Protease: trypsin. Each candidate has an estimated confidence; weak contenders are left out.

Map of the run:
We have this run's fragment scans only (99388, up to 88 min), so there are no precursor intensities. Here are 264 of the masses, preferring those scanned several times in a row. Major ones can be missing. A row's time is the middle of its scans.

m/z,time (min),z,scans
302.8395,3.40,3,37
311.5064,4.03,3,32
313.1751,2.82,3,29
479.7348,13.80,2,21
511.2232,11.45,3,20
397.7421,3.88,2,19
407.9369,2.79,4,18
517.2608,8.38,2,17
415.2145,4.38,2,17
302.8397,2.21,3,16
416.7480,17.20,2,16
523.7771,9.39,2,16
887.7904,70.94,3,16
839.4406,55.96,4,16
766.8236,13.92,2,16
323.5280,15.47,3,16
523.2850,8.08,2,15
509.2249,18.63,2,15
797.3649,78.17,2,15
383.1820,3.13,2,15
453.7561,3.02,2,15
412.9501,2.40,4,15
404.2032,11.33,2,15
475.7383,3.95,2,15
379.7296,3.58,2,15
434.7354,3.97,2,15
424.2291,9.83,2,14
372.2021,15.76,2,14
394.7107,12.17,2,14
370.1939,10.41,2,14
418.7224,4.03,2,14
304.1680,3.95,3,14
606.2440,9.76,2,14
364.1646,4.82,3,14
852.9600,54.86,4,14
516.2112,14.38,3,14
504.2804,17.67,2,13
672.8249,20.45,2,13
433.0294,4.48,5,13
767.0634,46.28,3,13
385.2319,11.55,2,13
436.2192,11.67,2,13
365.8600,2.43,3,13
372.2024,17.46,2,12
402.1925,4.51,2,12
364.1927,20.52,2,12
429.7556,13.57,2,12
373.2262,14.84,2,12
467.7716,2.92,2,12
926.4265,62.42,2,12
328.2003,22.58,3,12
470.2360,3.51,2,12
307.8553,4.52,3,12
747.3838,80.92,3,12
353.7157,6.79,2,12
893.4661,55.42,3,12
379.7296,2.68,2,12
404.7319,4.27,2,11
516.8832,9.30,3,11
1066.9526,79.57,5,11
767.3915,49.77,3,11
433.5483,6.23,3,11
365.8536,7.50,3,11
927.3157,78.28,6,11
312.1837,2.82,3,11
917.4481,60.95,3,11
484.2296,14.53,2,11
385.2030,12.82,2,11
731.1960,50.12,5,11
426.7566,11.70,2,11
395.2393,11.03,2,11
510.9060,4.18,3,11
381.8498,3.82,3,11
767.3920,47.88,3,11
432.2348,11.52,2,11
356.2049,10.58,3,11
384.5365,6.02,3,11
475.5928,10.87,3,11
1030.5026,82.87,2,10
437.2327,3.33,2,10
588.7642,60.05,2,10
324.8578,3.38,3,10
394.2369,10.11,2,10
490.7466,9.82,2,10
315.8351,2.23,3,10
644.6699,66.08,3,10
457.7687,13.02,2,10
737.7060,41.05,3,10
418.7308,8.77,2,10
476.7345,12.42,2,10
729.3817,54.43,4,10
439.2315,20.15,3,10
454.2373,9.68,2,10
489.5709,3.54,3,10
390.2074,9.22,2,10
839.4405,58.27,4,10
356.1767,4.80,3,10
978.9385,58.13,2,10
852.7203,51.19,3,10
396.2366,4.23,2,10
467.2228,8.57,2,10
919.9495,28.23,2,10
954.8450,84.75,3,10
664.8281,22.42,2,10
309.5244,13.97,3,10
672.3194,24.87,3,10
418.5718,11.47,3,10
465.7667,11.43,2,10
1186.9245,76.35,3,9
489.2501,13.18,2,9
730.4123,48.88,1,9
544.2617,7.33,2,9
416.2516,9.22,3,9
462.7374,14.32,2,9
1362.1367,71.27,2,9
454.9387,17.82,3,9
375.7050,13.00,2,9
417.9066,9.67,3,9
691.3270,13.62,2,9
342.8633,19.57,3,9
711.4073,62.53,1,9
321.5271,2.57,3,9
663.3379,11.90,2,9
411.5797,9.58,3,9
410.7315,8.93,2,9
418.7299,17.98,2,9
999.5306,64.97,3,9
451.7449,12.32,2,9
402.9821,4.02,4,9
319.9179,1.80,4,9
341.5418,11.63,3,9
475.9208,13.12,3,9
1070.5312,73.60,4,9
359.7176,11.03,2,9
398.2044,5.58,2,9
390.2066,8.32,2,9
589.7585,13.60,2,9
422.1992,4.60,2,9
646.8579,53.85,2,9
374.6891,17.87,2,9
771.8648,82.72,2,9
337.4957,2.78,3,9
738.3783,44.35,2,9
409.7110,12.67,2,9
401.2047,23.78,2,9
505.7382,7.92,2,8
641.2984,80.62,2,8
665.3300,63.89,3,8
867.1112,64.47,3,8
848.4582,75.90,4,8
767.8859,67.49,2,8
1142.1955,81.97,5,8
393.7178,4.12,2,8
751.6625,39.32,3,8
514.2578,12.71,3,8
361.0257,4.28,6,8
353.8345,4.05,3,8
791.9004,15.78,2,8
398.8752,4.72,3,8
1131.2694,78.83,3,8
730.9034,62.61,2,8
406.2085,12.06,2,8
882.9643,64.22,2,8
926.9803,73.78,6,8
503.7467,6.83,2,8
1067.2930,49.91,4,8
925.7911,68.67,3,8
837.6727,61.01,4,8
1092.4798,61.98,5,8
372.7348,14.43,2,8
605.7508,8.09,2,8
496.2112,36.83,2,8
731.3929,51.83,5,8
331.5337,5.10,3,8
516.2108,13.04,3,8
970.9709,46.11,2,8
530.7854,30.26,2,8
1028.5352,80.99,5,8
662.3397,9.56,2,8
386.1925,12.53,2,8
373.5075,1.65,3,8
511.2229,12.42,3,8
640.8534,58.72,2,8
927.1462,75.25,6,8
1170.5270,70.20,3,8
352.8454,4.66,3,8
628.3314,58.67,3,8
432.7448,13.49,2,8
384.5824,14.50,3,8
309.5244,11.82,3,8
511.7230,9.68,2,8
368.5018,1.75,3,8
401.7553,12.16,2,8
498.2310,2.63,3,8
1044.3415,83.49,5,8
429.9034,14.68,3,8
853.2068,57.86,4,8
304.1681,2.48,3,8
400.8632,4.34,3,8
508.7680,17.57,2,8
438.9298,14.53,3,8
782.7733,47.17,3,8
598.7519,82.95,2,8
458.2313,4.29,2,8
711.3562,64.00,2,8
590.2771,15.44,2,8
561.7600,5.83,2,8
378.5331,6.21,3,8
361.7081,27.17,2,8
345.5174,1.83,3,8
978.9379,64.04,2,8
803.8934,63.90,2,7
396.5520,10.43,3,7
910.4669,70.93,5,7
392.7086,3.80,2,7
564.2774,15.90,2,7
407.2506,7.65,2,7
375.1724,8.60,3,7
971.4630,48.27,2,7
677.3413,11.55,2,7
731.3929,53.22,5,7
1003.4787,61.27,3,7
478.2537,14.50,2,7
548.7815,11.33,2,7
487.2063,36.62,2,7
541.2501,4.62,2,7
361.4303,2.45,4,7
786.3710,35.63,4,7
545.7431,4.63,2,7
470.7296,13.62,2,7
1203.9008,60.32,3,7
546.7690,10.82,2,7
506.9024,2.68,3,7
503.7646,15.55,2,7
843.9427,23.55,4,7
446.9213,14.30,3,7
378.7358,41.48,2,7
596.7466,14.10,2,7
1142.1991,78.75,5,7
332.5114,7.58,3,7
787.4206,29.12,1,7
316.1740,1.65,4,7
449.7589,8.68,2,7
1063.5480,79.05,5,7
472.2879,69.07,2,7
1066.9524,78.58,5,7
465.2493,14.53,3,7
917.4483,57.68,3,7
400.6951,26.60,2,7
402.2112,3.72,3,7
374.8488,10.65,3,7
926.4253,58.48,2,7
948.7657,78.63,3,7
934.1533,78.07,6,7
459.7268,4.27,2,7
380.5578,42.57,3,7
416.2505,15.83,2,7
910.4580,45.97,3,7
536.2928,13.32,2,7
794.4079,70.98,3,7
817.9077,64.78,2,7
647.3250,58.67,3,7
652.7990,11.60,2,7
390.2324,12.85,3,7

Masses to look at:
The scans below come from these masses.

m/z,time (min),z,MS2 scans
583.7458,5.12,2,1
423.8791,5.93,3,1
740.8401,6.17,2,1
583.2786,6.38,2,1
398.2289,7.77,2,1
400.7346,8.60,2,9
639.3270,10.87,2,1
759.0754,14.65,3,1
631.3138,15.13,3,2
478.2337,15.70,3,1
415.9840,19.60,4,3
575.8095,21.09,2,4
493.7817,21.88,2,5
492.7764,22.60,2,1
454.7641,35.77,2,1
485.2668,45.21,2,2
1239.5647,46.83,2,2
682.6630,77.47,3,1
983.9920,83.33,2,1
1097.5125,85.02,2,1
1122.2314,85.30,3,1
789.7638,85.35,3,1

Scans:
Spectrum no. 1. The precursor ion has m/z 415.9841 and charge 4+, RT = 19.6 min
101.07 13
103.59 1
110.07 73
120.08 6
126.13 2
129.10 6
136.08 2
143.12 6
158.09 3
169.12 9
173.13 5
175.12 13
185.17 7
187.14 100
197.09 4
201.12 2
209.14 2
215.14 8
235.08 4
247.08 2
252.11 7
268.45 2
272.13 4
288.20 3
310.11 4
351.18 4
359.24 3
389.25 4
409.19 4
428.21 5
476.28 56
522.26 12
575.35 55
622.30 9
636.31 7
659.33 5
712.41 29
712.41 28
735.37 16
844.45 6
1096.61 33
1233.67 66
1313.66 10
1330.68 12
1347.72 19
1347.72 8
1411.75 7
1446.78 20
Assignment: TIVNHGDVLHVSTLR
How sure: secure
Fragment ions:
m/z 175.12: y1
m/z 288.20: y2
m/z 389.25: y3
m/z 476.28: y4
m/z 575.35: y5
m/z 712.41: y6
m/z 1096.61: y10
m/z 1233.67: y11
m/z 1347.72: y12
m/z 1446.78: y13
m/z 215.14: b2
m/z 158.09: y1-NH3
m/z 1330.68: y12-NH3
m/z 187.14: a2
m/z 252.11: internal NH
m/z 272.13: internal GDV
m/z 310.11: internal HGD
m/z 351.18: internal VNH
m/z 409.19: internal HGDV
m/z 110.07: H immonium

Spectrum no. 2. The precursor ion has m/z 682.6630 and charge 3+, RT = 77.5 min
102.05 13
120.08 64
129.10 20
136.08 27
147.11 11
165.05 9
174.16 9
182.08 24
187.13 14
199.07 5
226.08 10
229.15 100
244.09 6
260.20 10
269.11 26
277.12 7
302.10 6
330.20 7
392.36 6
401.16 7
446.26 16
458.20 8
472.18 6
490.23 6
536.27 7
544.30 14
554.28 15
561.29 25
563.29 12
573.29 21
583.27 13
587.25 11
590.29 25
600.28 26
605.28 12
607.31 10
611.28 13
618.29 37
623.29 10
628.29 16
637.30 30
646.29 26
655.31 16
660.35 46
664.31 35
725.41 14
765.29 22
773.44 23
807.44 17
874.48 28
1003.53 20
Assignment: ENYTQM[+15.9949]IFETIVDGEIK
How sure: secure
Fragment ions:
m/z 147.11: y1
m/z 260.20: y2
m/z 446.26: y4
m/z 561.29: y5
m/z 660.35: y6
m/z 773.44: y7
m/z 874.48: y8
m/z 1003.53: y9
m/z 244.09: b2
m/z 129.10: y1-H2O
m/z 226.08: b2-H2O
m/z 765.29: b6-H2O
m/z 102.05: a1
m/z 302.10: internal DGE
m/z 401.16: internal VDGE
m/z 490.23: internal TQM[+15.9949]I
m/z 120.08: F immonium
m/z 136.08: Y immonium

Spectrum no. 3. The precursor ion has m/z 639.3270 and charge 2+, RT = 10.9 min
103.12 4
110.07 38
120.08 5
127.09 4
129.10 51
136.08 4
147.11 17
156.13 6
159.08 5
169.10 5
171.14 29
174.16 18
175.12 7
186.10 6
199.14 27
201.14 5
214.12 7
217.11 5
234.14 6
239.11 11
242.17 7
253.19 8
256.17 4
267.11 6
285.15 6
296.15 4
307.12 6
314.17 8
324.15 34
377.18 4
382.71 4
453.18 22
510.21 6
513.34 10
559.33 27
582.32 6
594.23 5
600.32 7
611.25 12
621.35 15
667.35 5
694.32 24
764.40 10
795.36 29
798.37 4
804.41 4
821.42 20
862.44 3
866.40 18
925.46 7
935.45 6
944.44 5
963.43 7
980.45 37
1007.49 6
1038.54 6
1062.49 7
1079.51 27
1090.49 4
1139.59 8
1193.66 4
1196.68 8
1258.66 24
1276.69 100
Assignment: VVVNATGPYSDR
How sure: secure
Fragment ions:
m/z 175.12: y1
m/z 377.18: y3
m/z 694.32: y6
m/z 795.36: y7
m/z 866.40: y8
m/z 980.45: y9
m/z 1079.51: y10
m/z 199.14: b2
m/z 963.43: y9-NH3
m/z 1062.49: y10-NH3
m/z 136.08: Y immonium

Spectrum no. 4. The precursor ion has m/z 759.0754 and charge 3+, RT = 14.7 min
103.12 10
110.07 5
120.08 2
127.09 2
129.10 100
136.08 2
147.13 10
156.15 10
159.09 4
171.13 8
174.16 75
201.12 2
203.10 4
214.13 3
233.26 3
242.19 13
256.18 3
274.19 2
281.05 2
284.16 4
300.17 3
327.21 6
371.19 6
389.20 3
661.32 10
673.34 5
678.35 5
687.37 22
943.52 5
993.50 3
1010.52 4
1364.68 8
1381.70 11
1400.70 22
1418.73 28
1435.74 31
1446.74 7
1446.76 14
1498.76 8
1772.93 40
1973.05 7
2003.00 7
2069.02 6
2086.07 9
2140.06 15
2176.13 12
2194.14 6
Assignment: TTVSIPTKPYQDQKPGTSGLR isolated at M+1
How sure: probable
Fragment ions:
m/z 687.37: y7
m/z 943.52: y9
m/z 1446.74: y13
m/z 1772.93: y16
m/z 1973.05: y18
m/z 203.10: b2
m/z 389.20: b4
m/z 284.16: b3-H2O
m/z 371.19: b4-H2O
m/z 136.08: Y immonium

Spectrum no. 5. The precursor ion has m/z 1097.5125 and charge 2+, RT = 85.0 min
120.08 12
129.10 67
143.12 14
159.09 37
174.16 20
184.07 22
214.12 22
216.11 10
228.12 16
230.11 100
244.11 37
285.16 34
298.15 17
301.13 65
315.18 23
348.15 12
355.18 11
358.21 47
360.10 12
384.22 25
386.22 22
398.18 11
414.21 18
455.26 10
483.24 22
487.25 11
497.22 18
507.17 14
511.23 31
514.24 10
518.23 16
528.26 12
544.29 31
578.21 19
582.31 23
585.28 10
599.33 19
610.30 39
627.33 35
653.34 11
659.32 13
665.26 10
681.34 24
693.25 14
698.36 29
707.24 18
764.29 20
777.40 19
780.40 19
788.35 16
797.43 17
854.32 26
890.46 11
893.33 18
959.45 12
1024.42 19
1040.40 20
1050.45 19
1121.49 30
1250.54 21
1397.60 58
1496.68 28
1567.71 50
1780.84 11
Assignment: GWGINVAVFEAFDEDWKPN
How sure: secure
Fragment ions:
m/z 230.11: y2
m/z 358.21: y3
m/z 544.29: y4
m/z 659.32: y5
m/z 788.35: y6
m/z 1050.45: y8
m/z 1121.49: y9
m/z 1250.54: y10
m/z 1397.60: y11
m/z 1496.68: y12
m/z 1567.71: y13
m/z 1780.84: y15
m/z 244.11: b2
m/z 301.13: b3
m/z 414.21: b4
m/z 528.26: b5
m/z 627.33: b6
m/z 698.36: b7
m/z 797.43: b8
m/z 511.23: b5-NH3
m/z 610.30: b6-NH3
m/z 681.34: b7-NH3
m/z 780.40: b8-NH3
m/z 216.11: a2
m/z 386.22: a4
m/z 599.33: a6
m/z 214.12: internal NV
m/z 285.16: internal GIN
m/z 315.18: internal WK
m/z 348.15: internal FEA
m/z 384.22: internal GINV
m/z 507.17: internal FDED
m/z 120.08: F immonium
m/z 159.09: W immonium

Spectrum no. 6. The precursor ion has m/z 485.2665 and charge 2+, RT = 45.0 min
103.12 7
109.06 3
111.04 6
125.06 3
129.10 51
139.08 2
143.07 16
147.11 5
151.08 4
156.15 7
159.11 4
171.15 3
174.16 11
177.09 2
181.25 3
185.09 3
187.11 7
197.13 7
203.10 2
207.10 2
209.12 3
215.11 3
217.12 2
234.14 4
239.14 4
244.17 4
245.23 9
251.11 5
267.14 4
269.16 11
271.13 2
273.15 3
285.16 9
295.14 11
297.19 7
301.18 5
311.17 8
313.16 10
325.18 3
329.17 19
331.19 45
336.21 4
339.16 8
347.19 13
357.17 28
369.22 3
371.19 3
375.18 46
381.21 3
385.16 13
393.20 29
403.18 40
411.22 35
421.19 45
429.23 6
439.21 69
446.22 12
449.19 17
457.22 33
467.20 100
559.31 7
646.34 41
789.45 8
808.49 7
Assignment: [-17.0265]-QLVSLDPSK
How sure: secure
Fragment ions:
m/z 147.11: y1
m/z 234.14: y2
m/z 331.19: y3
m/z 446.22: y4
m/z 559.31: y5
m/z 646.34: y6
m/z 411.22: b4
m/z 129.10: y1-H2O
m/z 217.12: y2-NH3
m/z 215.11: y4-NH3 2+
m/z 197.13: a2

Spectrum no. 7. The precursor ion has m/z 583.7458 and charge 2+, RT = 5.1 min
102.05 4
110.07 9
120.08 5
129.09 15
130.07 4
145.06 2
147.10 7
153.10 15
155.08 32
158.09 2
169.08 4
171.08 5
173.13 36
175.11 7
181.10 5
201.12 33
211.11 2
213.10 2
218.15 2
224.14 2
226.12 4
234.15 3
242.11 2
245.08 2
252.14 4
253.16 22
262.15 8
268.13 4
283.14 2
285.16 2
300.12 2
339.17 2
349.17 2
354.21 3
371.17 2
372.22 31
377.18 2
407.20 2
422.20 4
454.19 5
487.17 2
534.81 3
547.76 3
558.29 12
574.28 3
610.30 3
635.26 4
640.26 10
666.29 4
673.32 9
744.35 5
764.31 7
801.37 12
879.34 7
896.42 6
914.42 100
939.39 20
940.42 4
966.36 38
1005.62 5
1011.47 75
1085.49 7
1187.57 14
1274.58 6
Assignment: SISDEEEDSR
How sure: secure
Fragment ions:
m/z 262.15: y2
m/z 377.18: y3
m/z 635.26: y5
m/z 764.31: y6
m/z 879.34: y7
m/z 966.36: y8
m/z 201.12: b2
m/z 158.09: y1-NH3
m/z 173.13: a2
m/z 102.05: E immonium

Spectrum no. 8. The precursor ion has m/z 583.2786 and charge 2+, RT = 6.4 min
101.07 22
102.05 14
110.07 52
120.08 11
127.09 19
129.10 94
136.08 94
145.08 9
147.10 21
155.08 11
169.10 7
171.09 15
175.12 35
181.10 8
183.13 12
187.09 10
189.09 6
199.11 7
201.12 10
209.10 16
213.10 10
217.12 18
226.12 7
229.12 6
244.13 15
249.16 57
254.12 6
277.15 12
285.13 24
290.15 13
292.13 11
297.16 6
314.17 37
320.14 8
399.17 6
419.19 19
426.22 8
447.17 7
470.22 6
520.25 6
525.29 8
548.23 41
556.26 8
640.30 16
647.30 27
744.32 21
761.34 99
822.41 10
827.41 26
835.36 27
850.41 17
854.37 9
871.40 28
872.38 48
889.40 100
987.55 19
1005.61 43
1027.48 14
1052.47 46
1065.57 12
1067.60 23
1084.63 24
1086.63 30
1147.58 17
Assignment: IYQNVEEDR
How sure: secure
Fragment ions:
m/z 175.12: y1
m/z 290.15: y2
m/z 419.19: y3
m/z 548.23: y4
m/z 647.30: y5
m/z 761.34: y6
m/z 889.40: y7
m/z 1052.47: y8
m/z 277.15: b2
m/z 871.40: y7-H2O
m/z 872.38: y7-NH3
m/z 249.16: a2
m/z 201.12: internal VE-CO
m/z 229.12: internal VE
m/z 292.13: internal YQ
m/z 101.07: Q immonium
m/z 136.08: Y immonium

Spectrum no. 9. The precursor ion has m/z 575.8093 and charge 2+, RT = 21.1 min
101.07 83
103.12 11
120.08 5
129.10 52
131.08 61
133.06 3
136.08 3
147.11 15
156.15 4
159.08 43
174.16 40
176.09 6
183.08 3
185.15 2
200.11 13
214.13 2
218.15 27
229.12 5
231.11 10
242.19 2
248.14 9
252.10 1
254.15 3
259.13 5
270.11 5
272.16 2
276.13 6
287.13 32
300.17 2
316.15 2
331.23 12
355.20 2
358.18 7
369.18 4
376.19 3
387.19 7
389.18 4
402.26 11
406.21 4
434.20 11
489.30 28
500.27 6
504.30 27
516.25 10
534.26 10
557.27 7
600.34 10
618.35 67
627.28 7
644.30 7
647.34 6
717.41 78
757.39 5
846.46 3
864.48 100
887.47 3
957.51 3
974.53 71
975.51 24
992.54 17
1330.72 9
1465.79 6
Assignment: SAQFVESAIAK
How sure: secure
Fragment ions:
m/z 147.11: y1
m/z 218.15: y2
m/z 331.23: y3
m/z 489.30: y5
m/z 618.35: y6
m/z 717.41: y7
m/z 864.48: y8
m/z 992.54: y9
m/z 159.08: b2
m/z 287.13: b3
m/z 434.20: b4
m/z 600.34: y6-H2O
m/z 974.53: y9-H2O
m/z 975.51: y9-NH3
m/z 270.11: b3-NH3
m/z 516.25: b5-NH3
m/z 644.30: b6-H2O
m/z 131.08: a2
m/z 406.21: a4
m/z 229.12: internal VE
m/z 248.14: internal QF-CO
m/z 254.15: internal SAI-H2O
m/z 272.16: internal SAI
m/z 276.13: internal QF
m/z 316.15: internal VES
m/z 358.18: internal FVE-H2O
m/z 376.19: internal FVE
m/z 101.07: Q immonium
m/z 120.08: F immonium

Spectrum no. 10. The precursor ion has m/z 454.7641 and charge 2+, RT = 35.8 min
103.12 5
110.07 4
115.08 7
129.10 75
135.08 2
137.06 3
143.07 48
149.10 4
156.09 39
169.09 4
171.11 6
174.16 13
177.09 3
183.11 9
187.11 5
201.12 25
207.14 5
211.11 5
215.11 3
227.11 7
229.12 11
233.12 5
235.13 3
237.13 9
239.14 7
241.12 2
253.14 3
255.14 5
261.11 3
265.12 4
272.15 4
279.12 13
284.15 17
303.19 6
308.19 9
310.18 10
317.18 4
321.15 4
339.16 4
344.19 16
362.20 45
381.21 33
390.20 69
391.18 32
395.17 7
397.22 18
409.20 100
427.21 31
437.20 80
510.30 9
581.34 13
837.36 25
Assignment: EVVALLGAH
How sure: secure
Fragment ions:
m/z 227.11: y2
m/z 397.22: y4
m/z 510.30: y5
m/z 581.34: y6
m/z 229.12: b2
m/z 211.11: b2-H2O
m/z 310.18: b3-H2O
m/z 381.21: b4-H2O
m/z 201.12: a2
m/z 110.07: H immonium

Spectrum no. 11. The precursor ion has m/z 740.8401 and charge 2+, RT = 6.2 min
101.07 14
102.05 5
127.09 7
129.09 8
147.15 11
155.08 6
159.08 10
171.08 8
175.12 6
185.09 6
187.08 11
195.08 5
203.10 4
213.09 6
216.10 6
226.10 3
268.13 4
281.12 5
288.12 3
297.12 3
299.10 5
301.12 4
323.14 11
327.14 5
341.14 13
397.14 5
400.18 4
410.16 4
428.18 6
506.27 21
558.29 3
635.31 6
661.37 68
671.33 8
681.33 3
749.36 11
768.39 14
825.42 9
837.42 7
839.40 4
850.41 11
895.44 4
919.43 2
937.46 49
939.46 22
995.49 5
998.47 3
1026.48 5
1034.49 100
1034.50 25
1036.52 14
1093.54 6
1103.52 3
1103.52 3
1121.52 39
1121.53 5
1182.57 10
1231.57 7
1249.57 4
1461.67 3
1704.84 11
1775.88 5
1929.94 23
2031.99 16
Assignment: ETQSPSTNEPYAR isolated at M+1
How sure: secure
Fragment ions:
m/z 175.12: y1
m/z 506.27: y4
m/z 635.31: y5
m/z 749.36: y6
m/z 850.41: y7
m/z 1034.49: y9
m/z 1121.52: y10
m/z 1249.57: y11
m/z 919.43: y8-H2O
m/z 1103.52: y10-H2O
m/z 1231.57: y11-H2O
m/z 213.09: b2-H2O
m/z 428.18: b4-H2O
m/z 203.10: a2
m/z 400.18: internal QSPS
m/z 101.07: Q immonium

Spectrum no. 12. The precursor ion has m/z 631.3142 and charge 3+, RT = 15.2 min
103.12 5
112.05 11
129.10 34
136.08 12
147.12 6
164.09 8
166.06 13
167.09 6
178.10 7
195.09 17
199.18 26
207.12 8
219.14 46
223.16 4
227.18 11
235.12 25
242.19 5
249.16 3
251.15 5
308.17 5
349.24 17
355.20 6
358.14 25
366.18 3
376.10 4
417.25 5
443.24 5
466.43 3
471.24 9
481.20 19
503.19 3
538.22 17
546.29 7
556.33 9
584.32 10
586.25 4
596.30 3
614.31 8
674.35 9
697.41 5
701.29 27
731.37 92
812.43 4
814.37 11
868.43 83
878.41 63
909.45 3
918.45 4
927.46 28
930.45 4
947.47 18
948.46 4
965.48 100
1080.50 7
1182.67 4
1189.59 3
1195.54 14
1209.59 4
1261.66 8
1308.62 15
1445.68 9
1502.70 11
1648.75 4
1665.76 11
Assignment: ILYGHLDDPHGQEIER
How sure: secure
Fragment ions:
m/z 417.25: y3
m/z 546.29: y4
m/z 674.35: y5
m/z 731.37: y6
m/z 868.43: y7
m/z 965.48: y8
m/z 1080.50: y9
m/z 1195.54: y10
m/z 1308.62: y11
m/z 1445.68: y12
m/z 1502.70: y13
m/z 1665.76: y14
m/z 227.18: b2
m/z 584.32: b5
m/z 697.41: b6
m/z 812.43: b7
m/z 927.46: b8
m/z 947.47: y8-H2O
m/z 948.46: y8-NH3
m/z 1648.75: y14-NH3
m/z 909.45: b8-H2O
m/z 199.18: a2
m/z 167.09: internal GH-CO
m/z 195.09: internal GH
m/z 207.12: internal PH-CO
m/z 223.16: internal HL-CO
m/z 235.12: internal PH
m/z 251.15: internal HL
m/z 308.17: internal GHL
m/z 366.18: internal HLD
m/z 471.24: internal LYGH
m/z 136.08: Y immonium

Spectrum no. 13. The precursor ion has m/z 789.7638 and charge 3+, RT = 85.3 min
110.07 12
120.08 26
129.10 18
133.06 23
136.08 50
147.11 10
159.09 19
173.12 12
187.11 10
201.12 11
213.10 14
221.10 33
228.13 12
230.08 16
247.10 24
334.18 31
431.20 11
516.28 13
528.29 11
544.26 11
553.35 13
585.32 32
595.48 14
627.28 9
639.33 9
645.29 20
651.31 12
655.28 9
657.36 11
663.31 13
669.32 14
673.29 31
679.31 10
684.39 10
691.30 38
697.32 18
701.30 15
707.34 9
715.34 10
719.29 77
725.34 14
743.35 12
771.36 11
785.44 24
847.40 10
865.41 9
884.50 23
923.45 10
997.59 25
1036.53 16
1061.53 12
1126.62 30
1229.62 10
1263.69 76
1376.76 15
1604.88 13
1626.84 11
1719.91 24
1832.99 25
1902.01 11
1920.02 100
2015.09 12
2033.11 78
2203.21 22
Assignment: YGIISVDDLIHEIITVGPHFK isolated at M+1
How sure: probable
Fragment ions:
m/z 528.29: y4
m/z 585.32: y5
m/z 684.39: y6
m/z 785.44: y7
m/z 1832.99: y16
m/z 1920.02: y17
m/z 2033.11: y18
m/z 2203.21: y20
m/z 221.10: b2
m/z 334.18: b3
m/z 1902.01: y17-H2O
m/z 2015.09: y18-H2O
m/z 516.28: b5-H2O
m/z 110.07: H immonium
m/z 120.08: F immonium
m/z 136.08: Y immonium

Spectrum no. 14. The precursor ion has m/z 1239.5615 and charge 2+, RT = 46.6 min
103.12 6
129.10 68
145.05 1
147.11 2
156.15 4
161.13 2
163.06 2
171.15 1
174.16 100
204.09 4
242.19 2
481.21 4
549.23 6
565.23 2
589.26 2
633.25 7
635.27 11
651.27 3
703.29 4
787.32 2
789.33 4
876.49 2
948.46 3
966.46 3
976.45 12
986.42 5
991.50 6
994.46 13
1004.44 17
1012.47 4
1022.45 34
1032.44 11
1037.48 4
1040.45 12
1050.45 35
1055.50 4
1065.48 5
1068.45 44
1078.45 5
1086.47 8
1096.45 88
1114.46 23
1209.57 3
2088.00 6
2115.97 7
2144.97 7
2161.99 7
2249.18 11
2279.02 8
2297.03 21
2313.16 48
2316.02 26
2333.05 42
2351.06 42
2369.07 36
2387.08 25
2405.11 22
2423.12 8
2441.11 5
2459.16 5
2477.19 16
Assignment: no peptide assigned

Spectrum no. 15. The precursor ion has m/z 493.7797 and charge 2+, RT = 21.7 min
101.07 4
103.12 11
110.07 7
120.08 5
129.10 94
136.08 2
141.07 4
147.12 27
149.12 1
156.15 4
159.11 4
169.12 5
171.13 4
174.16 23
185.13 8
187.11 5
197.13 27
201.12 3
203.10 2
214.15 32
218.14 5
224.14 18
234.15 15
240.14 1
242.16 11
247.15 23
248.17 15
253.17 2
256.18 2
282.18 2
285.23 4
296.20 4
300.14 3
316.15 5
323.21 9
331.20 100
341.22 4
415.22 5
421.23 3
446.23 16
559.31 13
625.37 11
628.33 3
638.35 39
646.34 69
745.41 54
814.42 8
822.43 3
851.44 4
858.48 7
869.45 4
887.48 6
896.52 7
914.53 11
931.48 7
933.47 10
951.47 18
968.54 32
Against scan 6, the neutral mass is about 17.03 Da heavier. Shared peaks include scan 6's y2, y3, y4, y5 and y6.
Assignment: QLVSLDPSK
How sure: secure
Fragment ions:
m/z 234.15: y2
m/z 331.20: y3
m/z 446.23: y4
m/z 559.31: y5
m/z 646.34: y6
m/z 745.41: y7
m/z 858.48: y8
m/z 341.22: b3
m/z 628.33: y6-H2O
m/z 421.23: y8-NH3 2+
m/z 224.14: b2-H2O
m/z 323.21: b3-H2O
m/z 638.35: b6-H2O
m/z 822.43: b8-H2O
m/z 101.07: a1
m/z 214.15: a2
m/z 159.11: internal VS-CO
m/z 187.11: internal VS
m/z 201.12: internal SL
m/z 316.15: internal SLD
m/z 415.22: internal VSLD

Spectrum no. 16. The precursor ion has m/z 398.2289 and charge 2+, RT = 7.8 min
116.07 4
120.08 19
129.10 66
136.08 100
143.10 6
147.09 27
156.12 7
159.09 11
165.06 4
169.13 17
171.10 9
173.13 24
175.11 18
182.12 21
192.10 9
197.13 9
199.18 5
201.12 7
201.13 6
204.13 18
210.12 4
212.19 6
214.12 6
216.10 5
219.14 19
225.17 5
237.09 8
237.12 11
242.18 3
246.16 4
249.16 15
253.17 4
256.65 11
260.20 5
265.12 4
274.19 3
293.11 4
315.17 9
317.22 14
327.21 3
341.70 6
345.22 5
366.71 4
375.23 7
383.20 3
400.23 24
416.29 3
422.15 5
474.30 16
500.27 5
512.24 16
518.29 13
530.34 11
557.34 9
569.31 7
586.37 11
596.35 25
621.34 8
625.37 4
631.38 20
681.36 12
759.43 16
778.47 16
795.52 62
Assignment: YTNVLGK isolated at M+1
How sure: favoured
Fragment ions:
m/z 204.13: y2
m/z 317.22: y3
m/z 416.29: y4
m/z 530.34: y5
m/z 631.38: y6
m/z 265.12: b2
m/z 237.12: a2
m/z 315.17: internal TNV
m/z 136.08: Y immonium

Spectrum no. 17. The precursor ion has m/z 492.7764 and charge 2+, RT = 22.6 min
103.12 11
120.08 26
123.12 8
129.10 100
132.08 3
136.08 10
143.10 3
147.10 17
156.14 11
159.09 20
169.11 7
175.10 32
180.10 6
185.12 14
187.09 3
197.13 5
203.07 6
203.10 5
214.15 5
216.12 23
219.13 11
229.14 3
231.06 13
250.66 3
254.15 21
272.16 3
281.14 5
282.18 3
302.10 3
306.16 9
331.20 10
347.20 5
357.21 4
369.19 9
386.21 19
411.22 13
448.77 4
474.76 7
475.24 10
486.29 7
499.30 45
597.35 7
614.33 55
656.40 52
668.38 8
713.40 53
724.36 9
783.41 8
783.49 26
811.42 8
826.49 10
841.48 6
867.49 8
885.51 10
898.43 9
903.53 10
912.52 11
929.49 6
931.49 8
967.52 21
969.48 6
Assignment: ASIVDLPNR
How sure: secure
Fragment ions:
m/z 386.21: y3
m/z 499.30: y4
m/z 614.33: y5
m/z 713.40: y6
m/z 826.49: y7
m/z 272.16: b3
m/z 369.19: y3-NH3
m/z 254.15: b3-H2O

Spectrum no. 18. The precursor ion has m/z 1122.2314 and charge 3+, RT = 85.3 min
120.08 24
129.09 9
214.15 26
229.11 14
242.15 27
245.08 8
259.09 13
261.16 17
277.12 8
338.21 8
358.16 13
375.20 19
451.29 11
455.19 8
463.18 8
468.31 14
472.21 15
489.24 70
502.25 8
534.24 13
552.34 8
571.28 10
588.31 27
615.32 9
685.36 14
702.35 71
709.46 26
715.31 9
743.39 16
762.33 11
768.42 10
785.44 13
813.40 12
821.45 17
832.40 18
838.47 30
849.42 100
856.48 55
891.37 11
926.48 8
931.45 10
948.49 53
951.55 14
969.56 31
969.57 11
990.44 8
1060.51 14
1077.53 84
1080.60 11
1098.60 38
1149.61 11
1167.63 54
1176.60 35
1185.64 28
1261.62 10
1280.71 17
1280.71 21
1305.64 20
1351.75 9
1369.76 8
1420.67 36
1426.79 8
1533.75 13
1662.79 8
Assignment: QIIITDTALESIAGFEELDEVEVFNVNNNK
How sure: secure
Fragment ions:
m/z 261.16: y2
m/z 375.20: y3
m/z 489.24: y4
m/z 588.31: y5
m/z 702.35: y6
m/z 849.42: y7
m/z 948.49: y8
m/z 1077.53: y9
m/z 1176.60: y10
m/z 1305.64: y11
m/z 1420.67: y12
m/z 1533.75: y13
m/z 1662.79: y14
m/z 242.15: b2
m/z 785.44: b7
m/z 856.48: b8
m/z 969.56: b9
m/z 1098.60: b10
m/z 1185.64: b11
m/z 1369.76: b13
m/z 472.21: y4-NH3
m/z 571.28: y5-NH3
m/z 832.40: y7-NH3
m/z 1060.51: y9-NH3
m/z 338.21: b3-NH3
m/z 552.34: b5-NH3
m/z 768.42: b7-NH3
m/z 838.47: b8-H2O
m/z 951.55: b9-H2O
m/z 1080.60: b10-H2O
m/z 1167.63: b11-H2O
m/z 1280.71: b12-H2O
m/z 1351.75: b13-H2O
m/z 245.08: internal DE
m/z 259.09: internal EE
m/z 277.12: internal FE
m/z 358.16: internal ELD
m/z 463.18: internal GFEE
m/z 120.08: F immonium

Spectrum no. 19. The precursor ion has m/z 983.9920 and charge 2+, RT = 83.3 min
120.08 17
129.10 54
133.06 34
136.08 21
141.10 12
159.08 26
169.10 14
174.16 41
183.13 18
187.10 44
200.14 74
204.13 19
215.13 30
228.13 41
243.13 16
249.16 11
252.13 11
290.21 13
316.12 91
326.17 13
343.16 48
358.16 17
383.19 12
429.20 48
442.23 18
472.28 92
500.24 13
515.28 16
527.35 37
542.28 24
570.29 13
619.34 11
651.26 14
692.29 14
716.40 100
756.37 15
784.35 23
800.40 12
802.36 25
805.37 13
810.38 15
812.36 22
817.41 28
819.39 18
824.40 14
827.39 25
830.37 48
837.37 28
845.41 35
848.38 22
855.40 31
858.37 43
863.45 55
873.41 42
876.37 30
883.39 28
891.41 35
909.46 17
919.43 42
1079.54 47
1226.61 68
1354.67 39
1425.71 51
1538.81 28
Assignment: ADEILAQFSEFPFPLDK
How sure: secure
Fragment ions:
m/z 472.28: y4
m/z 619.34: y5
m/z 716.40: y6
m/z 1079.54: y9
m/z 1226.61: y10
m/z 1354.67: y11
m/z 1425.71: y12
m/z 316.12: b3
m/z 429.20: b4
m/z 542.28: b5
m/z 129.10: y1-H2O
m/z 326.17: internal PLD
m/z 358.16: internal DEI
m/z 570.29: internal PFPLD
m/z 120.08: F immonium

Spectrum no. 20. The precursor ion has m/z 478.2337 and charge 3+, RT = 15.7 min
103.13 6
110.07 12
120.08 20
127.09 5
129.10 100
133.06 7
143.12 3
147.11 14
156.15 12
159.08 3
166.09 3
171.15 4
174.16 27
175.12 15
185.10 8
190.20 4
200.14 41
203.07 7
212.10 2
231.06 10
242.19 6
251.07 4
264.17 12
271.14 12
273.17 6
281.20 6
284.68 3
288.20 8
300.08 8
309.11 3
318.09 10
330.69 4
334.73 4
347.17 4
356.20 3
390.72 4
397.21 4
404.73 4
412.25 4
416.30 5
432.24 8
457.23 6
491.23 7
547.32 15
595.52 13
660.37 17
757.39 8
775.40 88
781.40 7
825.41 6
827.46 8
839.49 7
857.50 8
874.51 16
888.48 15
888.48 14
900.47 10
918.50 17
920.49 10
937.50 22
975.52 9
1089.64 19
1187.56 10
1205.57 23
Assignment: NLDDSIDDEKLR
How sure: secure
Fragment ions:
m/z 175.12: y1
m/z 288.20: y2
m/z 416.30: y3
m/z 273.17: y4 2+
m/z 660.37: y5
m/z 330.69: y5 2+
m/z 775.40: y6
m/z 888.48: y7
m/z 975.52: y8
m/z 1205.57: y10
m/z 264.17: y4-H2O 2+
m/z 757.39: y6-H2O
m/z 1187.56: y10-H2O
m/z 200.14: a2
m/z 300.08: internal DDS-H2O
m/z 318.09: internal DDS

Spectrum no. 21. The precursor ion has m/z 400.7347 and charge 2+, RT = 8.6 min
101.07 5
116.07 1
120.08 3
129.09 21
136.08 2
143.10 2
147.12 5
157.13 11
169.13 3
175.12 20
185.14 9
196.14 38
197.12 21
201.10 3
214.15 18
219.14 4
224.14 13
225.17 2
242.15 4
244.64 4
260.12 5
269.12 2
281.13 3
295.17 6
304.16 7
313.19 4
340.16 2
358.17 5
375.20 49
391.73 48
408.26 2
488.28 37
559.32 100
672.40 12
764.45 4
Assignment: QLALAER
How sure: secure
Fragment ions:
m/z 175.12: y1
m/z 304.16: y2
m/z 375.20: y3
m/z 488.28: y4
m/z 244.64: y4 2+
m/z 559.32: y5
m/z 672.40: y6
m/z 242.15: b2
m/z 313.19: b3
m/z 358.17: y3-NH3
m/z 224.14: b2-H2O
m/z 295.17: b3-H2O
m/z 408.26: b4-H2O
m/z 101.07: a1
m/z 214.15: a2
m/z 391.73: p-H2O 2+

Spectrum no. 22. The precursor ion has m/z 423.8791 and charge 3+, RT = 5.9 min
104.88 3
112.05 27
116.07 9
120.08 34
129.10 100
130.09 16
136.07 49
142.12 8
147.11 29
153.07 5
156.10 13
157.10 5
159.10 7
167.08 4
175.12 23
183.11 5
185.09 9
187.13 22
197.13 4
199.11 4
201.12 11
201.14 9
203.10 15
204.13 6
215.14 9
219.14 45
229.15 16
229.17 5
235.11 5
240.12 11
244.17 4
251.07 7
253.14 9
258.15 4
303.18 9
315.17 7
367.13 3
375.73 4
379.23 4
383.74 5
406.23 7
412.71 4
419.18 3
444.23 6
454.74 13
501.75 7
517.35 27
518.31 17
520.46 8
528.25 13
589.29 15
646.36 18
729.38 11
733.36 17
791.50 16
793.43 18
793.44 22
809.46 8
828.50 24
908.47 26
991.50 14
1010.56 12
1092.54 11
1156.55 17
Assignment: LTM[+15.9949]DFQTNKR
How sure: secure
Fragment ions:
m/z 175.12: y1
m/z 518.31: y4
m/z 646.36: y5
m/z 793.43: y6
m/z 908.47: y7
m/z 454.74: y7 2+
m/z 528.25: y8 2+
m/z 1156.55: y9
m/z 215.14: b2
m/z 315.17: y5-NH3 2+
m/z 991.50: y8-CH4SO
m/z 197.13: b2-H2O
m/z 120.08: F immonium

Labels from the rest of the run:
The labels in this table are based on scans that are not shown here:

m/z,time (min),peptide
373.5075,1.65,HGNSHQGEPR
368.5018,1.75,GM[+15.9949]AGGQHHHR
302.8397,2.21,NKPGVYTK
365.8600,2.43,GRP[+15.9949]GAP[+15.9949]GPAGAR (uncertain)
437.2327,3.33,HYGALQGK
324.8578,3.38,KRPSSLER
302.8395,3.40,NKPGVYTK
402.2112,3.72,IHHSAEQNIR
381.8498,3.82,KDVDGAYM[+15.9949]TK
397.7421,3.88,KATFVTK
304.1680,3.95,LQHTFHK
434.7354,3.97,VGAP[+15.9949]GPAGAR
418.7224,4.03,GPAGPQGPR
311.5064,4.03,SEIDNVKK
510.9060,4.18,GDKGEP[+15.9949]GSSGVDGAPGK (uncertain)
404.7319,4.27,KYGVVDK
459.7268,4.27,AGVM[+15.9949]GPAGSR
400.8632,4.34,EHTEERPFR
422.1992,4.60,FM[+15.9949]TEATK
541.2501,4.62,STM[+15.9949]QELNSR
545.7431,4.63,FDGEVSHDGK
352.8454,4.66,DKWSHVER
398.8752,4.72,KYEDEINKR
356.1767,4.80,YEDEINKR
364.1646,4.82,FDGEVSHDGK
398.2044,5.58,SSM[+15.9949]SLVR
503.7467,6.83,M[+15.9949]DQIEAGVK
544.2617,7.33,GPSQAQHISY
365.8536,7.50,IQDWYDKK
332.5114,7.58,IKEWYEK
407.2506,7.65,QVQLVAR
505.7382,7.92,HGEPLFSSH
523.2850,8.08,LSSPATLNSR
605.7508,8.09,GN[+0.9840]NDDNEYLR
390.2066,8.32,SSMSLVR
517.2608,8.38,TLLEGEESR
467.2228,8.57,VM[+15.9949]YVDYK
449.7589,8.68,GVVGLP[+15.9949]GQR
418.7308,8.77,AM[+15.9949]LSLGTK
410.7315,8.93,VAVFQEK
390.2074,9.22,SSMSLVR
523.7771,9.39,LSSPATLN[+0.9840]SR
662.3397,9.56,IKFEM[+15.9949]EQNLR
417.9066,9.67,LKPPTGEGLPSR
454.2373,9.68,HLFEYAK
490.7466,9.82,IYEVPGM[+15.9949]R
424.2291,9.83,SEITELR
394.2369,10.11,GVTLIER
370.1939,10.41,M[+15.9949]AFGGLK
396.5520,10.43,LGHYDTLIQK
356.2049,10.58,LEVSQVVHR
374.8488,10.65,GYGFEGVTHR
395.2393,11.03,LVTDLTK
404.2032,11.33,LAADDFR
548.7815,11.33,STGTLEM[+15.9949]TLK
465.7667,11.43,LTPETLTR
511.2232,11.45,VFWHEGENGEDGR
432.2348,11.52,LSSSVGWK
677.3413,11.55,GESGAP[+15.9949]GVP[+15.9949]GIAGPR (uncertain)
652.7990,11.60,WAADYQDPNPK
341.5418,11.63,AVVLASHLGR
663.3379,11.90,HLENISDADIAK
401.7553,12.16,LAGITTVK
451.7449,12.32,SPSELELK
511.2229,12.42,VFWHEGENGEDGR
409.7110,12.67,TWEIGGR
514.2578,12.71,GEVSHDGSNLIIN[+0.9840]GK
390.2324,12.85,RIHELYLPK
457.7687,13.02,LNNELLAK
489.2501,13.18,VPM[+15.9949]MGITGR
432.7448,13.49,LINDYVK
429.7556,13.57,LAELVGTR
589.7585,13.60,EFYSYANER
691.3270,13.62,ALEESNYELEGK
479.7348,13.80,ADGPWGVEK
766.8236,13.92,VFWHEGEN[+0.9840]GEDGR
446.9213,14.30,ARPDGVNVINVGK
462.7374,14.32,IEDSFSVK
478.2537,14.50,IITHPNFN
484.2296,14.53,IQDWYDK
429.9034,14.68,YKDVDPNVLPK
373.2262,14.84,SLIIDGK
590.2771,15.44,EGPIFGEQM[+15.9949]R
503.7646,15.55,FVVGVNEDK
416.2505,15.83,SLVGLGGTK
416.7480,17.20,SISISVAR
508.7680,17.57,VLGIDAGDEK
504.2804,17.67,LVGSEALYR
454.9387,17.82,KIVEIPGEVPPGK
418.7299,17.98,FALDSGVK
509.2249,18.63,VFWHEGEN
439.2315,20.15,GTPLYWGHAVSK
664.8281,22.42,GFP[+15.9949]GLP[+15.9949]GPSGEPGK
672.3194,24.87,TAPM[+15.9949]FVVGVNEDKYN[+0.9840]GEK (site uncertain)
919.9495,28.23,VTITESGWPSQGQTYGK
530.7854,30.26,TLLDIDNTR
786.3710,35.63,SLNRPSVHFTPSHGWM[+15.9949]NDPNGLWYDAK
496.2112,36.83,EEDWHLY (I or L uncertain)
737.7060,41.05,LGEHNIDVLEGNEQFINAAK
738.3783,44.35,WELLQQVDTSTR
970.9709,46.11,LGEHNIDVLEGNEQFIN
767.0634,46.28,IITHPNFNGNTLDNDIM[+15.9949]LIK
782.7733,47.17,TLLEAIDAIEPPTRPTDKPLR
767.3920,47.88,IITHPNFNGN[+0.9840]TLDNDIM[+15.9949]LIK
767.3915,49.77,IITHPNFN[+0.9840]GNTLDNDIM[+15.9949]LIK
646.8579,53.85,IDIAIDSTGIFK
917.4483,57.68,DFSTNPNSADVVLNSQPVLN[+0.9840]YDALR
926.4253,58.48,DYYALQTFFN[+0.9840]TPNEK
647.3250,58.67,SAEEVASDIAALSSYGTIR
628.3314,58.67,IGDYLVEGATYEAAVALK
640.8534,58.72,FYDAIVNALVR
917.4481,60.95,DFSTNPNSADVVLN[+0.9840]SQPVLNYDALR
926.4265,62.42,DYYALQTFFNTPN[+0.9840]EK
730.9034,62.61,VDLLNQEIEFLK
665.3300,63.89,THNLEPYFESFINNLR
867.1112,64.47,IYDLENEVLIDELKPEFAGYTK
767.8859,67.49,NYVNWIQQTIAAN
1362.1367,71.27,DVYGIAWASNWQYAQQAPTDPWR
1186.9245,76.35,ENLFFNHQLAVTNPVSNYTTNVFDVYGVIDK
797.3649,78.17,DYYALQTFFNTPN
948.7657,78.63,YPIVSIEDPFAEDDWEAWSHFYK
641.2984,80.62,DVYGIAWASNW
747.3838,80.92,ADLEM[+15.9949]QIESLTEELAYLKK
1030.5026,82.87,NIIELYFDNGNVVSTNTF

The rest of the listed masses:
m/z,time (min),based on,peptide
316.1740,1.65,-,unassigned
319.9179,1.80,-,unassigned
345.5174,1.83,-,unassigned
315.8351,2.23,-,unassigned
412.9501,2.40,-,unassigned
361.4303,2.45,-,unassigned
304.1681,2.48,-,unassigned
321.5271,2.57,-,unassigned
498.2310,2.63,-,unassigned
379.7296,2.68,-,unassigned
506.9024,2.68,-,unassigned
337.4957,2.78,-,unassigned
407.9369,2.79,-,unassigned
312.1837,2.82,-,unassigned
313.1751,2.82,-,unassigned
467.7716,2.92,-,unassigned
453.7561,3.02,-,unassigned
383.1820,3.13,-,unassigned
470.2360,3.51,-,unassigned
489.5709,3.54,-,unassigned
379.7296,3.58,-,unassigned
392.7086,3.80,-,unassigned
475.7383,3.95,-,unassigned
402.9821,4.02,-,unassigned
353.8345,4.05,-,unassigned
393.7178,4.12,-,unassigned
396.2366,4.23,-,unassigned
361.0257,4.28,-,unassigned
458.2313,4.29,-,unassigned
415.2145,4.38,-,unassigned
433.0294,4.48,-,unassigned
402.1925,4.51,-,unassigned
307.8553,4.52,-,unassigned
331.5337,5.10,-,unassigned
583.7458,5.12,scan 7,SISDEEEDSR
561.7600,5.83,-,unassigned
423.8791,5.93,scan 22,LTM[+15.9949]DFQTNKR
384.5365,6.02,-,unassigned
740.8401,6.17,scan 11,ETQSPSTNEPYAR isolated at M+1
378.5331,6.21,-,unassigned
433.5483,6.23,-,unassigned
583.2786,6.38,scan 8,IYQNVEEDR
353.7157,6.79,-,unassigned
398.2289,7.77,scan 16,YTNVLGK isolated at M+1 (uncertain)
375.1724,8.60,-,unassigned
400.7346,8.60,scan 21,QLALAER
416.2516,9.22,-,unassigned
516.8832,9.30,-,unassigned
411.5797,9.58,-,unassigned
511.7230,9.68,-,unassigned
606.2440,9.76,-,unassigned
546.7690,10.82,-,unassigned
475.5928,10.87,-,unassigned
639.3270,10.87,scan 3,VVVNATGPYSDR
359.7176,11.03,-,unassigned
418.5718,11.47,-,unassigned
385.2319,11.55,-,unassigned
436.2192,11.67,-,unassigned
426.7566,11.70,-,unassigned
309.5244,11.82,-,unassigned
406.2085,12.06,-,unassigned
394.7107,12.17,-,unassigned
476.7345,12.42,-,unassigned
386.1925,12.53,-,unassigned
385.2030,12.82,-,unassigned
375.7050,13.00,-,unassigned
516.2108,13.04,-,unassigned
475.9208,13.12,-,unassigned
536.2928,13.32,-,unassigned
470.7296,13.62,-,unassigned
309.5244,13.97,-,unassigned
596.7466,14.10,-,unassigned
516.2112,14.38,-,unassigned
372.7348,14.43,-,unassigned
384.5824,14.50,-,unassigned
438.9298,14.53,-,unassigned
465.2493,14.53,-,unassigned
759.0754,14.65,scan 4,TTVSIPTKPYQDQKPGTSGLR isolated at M+1
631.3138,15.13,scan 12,ILYGHLDDPHGQEIER
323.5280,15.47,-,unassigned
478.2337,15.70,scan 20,NLDDSIDDEKLR
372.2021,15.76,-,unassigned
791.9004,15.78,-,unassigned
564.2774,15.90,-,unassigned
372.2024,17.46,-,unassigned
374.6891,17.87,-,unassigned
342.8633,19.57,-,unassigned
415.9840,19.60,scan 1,TIVNHGDVLHVSTLR
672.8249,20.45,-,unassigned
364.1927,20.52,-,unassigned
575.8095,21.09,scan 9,SAQFVESAIAK
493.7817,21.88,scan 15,QLVSLDPSK
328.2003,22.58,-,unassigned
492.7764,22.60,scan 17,ASIVDLPNR
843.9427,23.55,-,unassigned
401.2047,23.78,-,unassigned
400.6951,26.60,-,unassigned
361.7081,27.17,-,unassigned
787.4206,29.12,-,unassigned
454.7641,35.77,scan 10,EVVALLGAH
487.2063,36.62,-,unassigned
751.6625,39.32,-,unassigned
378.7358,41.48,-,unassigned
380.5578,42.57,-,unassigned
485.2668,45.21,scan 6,[-17.0265]-QLVSLDPSK
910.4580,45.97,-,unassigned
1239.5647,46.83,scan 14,unassigned
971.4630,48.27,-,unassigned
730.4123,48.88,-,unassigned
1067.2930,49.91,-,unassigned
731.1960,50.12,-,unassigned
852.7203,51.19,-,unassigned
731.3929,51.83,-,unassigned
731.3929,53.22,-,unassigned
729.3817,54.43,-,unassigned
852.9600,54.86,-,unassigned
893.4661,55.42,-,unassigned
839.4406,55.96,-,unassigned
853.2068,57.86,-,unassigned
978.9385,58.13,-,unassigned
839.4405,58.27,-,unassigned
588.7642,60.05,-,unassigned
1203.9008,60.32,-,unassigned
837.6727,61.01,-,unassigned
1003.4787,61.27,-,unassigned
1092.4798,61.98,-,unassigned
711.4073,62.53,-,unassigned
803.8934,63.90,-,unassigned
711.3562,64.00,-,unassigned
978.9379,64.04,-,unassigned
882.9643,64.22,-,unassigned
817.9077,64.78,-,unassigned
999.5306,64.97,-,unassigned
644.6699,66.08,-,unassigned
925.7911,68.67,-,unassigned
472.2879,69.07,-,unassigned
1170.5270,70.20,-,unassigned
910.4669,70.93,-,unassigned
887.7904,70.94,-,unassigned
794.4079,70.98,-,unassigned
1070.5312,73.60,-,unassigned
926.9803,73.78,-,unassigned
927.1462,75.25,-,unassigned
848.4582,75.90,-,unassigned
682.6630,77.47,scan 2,ENYTQM[+15.9949]IFETIVDGEIK
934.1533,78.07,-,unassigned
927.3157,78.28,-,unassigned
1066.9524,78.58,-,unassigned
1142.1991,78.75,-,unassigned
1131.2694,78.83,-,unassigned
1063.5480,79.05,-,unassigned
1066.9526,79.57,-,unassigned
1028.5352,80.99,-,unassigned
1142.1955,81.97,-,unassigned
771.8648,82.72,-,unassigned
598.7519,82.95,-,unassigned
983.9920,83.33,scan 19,ADEILAQFSEFPFPLDK
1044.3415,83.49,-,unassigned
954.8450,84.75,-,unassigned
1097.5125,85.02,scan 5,GWGINVAVFEAFDEDWKPN
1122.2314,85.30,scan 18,QIIITDTALESIAGFEELDEVEVFNVNNNK
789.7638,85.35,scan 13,YGIISVDDLIHEIITVGPHFK isolated at M+1